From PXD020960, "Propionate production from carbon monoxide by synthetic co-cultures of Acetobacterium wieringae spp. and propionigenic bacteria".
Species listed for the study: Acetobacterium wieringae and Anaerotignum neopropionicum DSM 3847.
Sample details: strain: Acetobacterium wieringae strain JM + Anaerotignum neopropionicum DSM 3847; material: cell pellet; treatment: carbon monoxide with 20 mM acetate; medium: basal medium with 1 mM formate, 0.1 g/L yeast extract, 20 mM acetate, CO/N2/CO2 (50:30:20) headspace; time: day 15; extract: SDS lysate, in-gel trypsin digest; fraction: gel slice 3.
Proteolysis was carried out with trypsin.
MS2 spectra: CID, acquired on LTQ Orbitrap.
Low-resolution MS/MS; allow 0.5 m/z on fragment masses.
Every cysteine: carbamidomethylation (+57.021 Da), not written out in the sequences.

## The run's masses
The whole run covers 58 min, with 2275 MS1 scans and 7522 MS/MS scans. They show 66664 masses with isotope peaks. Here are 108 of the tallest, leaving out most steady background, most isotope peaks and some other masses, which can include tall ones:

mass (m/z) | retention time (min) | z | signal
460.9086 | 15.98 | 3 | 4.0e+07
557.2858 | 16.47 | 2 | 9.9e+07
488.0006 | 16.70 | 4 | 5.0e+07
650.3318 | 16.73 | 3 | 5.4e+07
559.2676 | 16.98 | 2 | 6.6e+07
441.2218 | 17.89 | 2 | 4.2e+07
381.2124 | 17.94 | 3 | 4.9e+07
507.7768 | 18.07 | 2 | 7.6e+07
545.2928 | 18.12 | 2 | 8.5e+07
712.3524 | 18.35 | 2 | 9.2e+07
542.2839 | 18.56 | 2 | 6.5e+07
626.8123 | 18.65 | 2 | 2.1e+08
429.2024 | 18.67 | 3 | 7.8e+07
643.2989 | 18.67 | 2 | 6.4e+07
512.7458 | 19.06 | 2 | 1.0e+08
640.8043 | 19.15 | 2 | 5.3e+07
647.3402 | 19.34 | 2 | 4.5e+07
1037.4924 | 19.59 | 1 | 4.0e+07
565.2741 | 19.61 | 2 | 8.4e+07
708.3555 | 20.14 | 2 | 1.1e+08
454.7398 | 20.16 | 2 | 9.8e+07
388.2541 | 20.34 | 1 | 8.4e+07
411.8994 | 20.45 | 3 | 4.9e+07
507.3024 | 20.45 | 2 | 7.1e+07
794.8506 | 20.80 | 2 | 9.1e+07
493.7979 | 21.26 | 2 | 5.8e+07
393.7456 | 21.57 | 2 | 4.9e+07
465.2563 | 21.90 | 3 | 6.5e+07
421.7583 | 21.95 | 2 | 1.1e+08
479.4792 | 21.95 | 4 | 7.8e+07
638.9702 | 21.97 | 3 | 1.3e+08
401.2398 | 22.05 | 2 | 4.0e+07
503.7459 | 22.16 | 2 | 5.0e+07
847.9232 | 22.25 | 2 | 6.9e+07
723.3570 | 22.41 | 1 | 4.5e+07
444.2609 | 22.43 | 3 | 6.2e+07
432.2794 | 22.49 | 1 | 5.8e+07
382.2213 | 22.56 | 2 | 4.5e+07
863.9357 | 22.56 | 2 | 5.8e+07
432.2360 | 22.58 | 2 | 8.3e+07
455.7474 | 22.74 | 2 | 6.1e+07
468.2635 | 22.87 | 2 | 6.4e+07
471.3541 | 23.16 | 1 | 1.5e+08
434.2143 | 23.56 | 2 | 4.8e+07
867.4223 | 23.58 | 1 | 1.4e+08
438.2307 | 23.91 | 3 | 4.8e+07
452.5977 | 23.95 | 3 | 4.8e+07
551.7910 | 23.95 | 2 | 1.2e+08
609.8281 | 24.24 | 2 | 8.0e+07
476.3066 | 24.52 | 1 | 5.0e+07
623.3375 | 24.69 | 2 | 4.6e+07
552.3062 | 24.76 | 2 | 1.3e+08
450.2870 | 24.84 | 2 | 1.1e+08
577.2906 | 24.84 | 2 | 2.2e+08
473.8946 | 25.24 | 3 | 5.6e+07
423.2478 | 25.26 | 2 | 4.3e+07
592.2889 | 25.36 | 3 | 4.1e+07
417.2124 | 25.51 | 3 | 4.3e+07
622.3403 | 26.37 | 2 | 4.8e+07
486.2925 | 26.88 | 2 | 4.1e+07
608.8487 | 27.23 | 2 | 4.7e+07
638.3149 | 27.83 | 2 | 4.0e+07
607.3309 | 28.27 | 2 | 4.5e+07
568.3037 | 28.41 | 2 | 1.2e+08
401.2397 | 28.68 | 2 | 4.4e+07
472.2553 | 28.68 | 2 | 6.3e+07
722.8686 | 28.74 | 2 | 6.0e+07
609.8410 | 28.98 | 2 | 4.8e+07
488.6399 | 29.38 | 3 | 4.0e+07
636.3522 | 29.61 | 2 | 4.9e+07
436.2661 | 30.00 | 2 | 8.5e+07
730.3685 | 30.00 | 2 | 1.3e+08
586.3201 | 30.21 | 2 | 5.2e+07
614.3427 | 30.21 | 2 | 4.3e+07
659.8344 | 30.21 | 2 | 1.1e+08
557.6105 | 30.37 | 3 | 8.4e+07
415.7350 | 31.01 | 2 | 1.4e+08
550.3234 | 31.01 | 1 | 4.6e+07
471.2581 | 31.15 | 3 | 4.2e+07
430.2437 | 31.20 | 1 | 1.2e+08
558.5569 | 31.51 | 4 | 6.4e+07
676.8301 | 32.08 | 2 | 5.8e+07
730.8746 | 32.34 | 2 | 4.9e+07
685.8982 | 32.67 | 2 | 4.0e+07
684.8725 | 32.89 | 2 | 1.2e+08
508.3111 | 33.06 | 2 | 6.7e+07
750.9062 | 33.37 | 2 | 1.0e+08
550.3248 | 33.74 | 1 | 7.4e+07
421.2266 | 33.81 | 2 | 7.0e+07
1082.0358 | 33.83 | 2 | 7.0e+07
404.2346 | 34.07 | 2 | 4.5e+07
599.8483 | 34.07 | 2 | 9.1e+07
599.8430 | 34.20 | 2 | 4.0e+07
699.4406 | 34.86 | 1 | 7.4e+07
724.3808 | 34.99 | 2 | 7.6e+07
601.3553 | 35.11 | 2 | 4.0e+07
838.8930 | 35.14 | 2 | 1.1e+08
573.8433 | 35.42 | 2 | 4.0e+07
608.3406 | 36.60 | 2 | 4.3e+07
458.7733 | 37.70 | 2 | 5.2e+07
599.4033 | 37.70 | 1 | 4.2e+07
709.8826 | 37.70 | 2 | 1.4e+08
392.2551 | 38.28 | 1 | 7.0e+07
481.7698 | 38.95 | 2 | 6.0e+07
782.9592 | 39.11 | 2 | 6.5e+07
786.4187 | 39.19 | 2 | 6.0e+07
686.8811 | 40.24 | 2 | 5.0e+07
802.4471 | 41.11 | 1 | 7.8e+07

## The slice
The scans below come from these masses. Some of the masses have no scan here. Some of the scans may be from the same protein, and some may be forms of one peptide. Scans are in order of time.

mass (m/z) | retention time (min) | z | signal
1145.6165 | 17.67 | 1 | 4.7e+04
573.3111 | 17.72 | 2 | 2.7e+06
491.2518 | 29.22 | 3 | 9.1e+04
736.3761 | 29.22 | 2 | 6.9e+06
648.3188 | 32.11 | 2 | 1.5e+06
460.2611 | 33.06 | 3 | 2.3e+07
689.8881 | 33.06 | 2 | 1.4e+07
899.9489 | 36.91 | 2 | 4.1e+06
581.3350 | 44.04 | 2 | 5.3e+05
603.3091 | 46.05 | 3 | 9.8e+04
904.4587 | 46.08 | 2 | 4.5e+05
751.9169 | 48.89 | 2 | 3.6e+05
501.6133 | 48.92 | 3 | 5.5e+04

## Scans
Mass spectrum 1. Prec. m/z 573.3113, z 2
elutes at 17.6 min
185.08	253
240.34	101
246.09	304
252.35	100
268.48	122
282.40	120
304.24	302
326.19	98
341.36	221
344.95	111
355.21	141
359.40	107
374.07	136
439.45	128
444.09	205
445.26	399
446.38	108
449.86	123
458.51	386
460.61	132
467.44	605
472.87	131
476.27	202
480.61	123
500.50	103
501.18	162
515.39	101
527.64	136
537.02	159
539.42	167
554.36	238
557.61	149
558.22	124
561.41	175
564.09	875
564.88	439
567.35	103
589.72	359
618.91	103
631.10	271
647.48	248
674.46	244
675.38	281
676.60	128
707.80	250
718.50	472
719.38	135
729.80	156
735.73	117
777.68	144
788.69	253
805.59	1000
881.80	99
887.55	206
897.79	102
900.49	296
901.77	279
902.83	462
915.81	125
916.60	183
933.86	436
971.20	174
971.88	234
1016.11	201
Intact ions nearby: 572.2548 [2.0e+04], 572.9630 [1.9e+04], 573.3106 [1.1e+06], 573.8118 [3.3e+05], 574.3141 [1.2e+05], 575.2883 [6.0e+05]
Matches:
- VIQSEETLAR (prob. 99%)
From: Malonic semialdehyde reductase RutE (rutE, A0A1F2PNS7, Acetobacterium wieringae)
Assignments:
805.59  y7
564.09  p-H2O++
467.44  y8++
718.50  y6
933.86  y8
589.72  y5
246.09  y2
900.49  b8
341.36  b3
916.60  y8-NH3
539.42  b5-H2O
557.61  b5
719.38  y6 iso1
460.61  y4
359.40  y3

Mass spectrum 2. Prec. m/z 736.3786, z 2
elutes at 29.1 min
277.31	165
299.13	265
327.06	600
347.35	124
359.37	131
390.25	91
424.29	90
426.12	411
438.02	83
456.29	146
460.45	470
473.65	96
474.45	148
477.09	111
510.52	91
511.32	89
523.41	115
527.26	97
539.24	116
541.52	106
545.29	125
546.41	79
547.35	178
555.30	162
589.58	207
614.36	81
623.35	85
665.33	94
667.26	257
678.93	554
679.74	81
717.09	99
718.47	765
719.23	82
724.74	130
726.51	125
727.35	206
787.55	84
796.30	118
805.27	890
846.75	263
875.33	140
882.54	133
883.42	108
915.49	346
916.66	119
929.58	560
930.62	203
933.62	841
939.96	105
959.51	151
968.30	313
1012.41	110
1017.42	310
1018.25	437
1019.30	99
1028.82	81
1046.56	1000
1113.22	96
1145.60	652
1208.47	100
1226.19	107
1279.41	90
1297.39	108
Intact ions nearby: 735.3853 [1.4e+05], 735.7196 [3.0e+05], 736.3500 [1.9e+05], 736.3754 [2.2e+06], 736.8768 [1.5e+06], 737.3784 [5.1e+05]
Against scan 1, the neutral mass is about 326.13 Da heavier. The peaks in common include scan 1's y3, y4, y5, y6, y7 and y8. Moved by the same mass: that scan's b3 to 667.26 (b5 here).
Matches:
- YYVIQSEETLAR (prob. 99%)
From: Malonic semialdehyde reductase RutE (rutE, A0A1F2PNS7, Acetobacterium wieringae)
Assignments:
1046.56  y9
805.27  y7
933.62  y8
718.47  y6
1145.60  y10
327.06  b2
460.45  y4
426.12  b3
299.13  a2
667.26  b5
589.58  y5
727.35  p-H2O++
359.37  y3
539.24  b4
1012.41  b8
1208.47  b10-H2O

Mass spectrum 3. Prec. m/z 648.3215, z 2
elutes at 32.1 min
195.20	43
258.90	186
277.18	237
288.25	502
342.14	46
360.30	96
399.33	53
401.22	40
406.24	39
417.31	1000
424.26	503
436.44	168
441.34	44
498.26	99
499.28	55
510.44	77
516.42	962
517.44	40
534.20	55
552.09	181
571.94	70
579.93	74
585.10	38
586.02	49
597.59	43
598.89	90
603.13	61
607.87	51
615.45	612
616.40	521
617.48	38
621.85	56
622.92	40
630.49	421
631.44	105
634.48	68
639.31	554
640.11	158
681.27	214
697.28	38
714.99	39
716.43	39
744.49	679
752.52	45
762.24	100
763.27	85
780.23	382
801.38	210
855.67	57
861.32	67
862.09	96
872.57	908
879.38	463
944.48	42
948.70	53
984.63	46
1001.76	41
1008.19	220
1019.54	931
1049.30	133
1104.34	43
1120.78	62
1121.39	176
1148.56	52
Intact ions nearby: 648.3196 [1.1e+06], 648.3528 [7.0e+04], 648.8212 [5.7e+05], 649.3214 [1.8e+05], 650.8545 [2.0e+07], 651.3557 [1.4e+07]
Matches:
- M[Oxidation]EFQEVVELR (prob. 99%)
From: Malonic semialdehyde reductase RutE (rutE, A0A1F2PNS7, Acetobacterium wieringae)
Assignments:
417.31  y3
516.42  y4
1019.54  y8
872.57  y7
744.49  y6
615.45  y5
639.31  p-H2O++
424.26  b3
288.25  y2
879.38  b7
780.23  b6
277.18  b2
681.27  b5
552.09  b4
1121.39  b9
762.24  b6-H2O
498.26  y4-H2O
510.44  y8++
861.32  b7-H2O
534.20  b4-H2O
399.33  y3-H2O
1148.56  y9
517.44  y4 iso1
406.24  b3-H2O

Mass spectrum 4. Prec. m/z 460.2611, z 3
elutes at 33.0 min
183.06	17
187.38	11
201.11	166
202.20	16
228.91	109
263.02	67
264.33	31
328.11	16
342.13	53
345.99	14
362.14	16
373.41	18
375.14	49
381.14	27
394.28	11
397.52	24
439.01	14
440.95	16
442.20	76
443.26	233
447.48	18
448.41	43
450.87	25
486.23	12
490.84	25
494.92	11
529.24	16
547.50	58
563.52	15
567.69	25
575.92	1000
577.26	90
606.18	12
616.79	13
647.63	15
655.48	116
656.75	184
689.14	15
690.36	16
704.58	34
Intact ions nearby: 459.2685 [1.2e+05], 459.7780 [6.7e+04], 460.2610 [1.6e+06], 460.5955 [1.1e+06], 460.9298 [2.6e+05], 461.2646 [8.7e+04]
Matches:
- DLGLHNENLILK (prob. 98%)
From: Malonic semialdehyde reductase RutE (rutE, A0A1F2PNS7, Acetobacterium wieringae)
Assignments:
575.92  y10++
201.11  a2
228.91  b2
547.50  y9++
490.84  y8++

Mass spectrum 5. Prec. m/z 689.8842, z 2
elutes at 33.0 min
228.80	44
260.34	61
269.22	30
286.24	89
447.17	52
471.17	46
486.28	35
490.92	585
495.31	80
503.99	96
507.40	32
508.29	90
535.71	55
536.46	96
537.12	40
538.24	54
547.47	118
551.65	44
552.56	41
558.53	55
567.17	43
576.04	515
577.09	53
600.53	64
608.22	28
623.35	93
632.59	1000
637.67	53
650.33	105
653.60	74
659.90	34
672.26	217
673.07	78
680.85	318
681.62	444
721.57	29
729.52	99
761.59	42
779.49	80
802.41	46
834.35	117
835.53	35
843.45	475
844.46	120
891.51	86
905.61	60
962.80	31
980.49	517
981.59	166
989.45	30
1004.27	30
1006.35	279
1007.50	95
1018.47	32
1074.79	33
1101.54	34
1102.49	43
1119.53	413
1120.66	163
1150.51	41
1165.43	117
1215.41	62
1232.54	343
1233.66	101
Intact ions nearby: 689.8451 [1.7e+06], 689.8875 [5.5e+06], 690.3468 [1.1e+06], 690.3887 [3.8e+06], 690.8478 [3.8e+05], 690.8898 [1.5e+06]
The same neutral mass as scan 4, at another charge and at about the same time. Recurring here: that scan's y8++, y9++ and y10++.
Matches:
- DLGLHNENLILK (prob. 90%)
From: Malonic semialdehyde reductase RutE (rutE, A0A1F2PNS7, Acetobacterium wieringae)
Assignments:
632.59  y11++
490.92  y8++
980.49  y8
576.04  y10++
843.45  y7
1119.53  b10
1232.54  b11
680.85  p-H2O++
1006.35  b9
981.59  y8 iso1
1120.66  b10 iso1
844.46  y7 iso1
547.47  y9++
650.33  b6
1233.66  b11 iso1
729.52  y6
536.46  b5
503.99  b9++
1007.50  b9 iso1
623.35  y11-H2O++
508.29  a5
286.24  b3
779.49  b7
600.53  y5
260.34  y2
1102.49  b10-NH3
1150.51  y10
486.28  y4
1101.54  b10-H2O
989.45  b9-NH3

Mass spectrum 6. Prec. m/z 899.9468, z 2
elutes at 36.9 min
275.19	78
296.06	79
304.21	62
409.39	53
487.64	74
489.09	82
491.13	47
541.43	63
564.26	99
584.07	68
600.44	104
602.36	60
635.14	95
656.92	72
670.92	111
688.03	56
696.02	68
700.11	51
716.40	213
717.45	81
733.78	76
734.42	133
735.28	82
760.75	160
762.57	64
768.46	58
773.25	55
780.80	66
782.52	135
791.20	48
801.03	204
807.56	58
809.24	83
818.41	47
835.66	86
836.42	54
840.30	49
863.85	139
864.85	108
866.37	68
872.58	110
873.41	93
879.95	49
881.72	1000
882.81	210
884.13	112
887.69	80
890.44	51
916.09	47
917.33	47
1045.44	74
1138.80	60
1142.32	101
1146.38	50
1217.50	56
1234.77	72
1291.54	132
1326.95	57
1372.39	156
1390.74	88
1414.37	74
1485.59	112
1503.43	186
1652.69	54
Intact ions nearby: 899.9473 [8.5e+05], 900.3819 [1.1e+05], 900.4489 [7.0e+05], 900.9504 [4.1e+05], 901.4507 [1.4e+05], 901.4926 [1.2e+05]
Matches: no confident match

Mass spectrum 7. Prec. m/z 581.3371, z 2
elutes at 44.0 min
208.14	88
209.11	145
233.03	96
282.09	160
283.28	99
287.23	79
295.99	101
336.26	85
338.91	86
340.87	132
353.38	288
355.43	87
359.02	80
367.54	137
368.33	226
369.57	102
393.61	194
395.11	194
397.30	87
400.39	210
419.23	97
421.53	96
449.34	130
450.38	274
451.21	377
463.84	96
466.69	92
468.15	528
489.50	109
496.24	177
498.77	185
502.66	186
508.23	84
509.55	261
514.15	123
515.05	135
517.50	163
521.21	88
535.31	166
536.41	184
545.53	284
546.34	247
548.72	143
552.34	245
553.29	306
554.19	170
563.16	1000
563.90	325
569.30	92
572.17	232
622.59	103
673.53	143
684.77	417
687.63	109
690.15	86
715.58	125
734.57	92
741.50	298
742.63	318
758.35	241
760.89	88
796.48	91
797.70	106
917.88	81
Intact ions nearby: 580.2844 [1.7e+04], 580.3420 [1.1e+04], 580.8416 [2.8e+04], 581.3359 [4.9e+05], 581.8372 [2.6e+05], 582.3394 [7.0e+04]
Matches: none found

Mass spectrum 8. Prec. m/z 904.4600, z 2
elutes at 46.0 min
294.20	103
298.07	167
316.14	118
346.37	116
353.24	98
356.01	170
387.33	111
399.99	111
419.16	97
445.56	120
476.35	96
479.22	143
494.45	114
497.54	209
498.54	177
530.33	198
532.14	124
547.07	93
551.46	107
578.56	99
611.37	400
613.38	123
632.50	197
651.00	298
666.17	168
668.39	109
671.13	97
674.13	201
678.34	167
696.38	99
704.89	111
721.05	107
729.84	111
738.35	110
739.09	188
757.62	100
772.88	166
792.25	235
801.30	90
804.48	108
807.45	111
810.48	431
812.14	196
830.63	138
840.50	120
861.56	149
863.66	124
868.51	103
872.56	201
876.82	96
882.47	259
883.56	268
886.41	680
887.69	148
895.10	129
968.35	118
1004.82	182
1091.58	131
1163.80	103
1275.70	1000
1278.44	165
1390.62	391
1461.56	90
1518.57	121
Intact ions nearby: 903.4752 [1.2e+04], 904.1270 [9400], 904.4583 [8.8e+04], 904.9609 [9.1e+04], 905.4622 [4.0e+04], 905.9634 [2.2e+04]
Matches:
- STTGADPSSVIFDAIGAAK (prob. 99%)
From: Signal recognition particle receptor FtsY (ftsY, A0A1F2PNB2, Acetobacterium wieringae)
Assignments:
1275.70  y13
810.48  y17++
1390.62  y14
792.25  y8
530.33  y6
1278.44  b13
1091.58  y11
1518.57  y16
346.37  y4
804.48  b9
1461.56  y15

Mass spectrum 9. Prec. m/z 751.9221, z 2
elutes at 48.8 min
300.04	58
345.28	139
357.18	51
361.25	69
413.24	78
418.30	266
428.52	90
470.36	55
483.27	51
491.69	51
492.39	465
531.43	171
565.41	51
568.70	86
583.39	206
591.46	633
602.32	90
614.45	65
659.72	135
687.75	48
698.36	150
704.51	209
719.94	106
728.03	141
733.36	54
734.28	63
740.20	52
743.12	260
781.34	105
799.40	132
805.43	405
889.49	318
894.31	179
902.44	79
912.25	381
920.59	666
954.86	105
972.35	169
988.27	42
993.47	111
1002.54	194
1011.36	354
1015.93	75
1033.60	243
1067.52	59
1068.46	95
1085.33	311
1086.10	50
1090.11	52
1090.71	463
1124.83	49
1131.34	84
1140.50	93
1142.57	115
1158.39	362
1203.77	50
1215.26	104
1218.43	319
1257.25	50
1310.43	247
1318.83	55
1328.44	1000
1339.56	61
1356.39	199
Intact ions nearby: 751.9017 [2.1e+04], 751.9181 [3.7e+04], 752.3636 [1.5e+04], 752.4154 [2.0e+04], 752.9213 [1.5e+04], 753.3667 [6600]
Matches:
- AIDLGLDTLVM[Oxidation]GIR (prob. 99%)
From: Malonic semialdehyde reductase RutE (rutE, A0A1F2PNS7, Acetobacterium wieringae)
Assignments:
920.59  y8
591.46  y5
492.39  y4
1090.71  y10
805.43  y7
1158.39  b11
1011.36  b10
743.12  p-H2O++
1033.60  y9
704.51  y6
583.39  b6
698.36  b7
345.28  y3
799.40  b8
993.47  b10-H2O
781.34  b8-H2O
1140.50  b11-H2O
602.32  y11++
902.44  y8-H2O
413.24  b4
300.04  b3
1318.83  y12
470.36  b5
565.41  b6-H2O
1203.77  y11

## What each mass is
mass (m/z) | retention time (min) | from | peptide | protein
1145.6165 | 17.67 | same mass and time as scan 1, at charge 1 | VIQSEETLAR | rutE
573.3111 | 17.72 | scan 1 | VIQSEETLAR | rutE
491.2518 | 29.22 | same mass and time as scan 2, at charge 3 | YYVIQSEETLAR | rutE
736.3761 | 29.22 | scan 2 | YYVIQSEETLAR | rutE
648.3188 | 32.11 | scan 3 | M[Oxidation]EFQEVVELR | rutE
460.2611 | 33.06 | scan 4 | DLGLHNENLILK | rutE
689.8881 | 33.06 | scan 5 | DLGLHNENLILK | rutE
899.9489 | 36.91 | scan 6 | unknown | -
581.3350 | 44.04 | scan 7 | unknown | -
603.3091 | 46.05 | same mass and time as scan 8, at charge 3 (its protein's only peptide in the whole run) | STTGADPSSVIFDAIGAAK | ftsY (rests on one peptide)
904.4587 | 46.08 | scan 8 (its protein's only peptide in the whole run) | STTGADPSSVIFDAIGAAK | ftsY (rests on one peptide)
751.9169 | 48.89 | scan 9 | AIDLGLDTLVM[Oxidation]GIR | rutE
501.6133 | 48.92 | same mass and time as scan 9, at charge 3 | AIDLGLDTLVM[Oxidation]GIR | rutE

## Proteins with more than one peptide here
- Scans 1, 2, 3, 4, 5 and 9: 5 peptides of Malonic semialdehyde reductase RutE (rutE, A0A1F2PNS7, Acetobacterium wieringae). These scans cover residues 1-10, 48-59 and 109-134 of its 179 residues.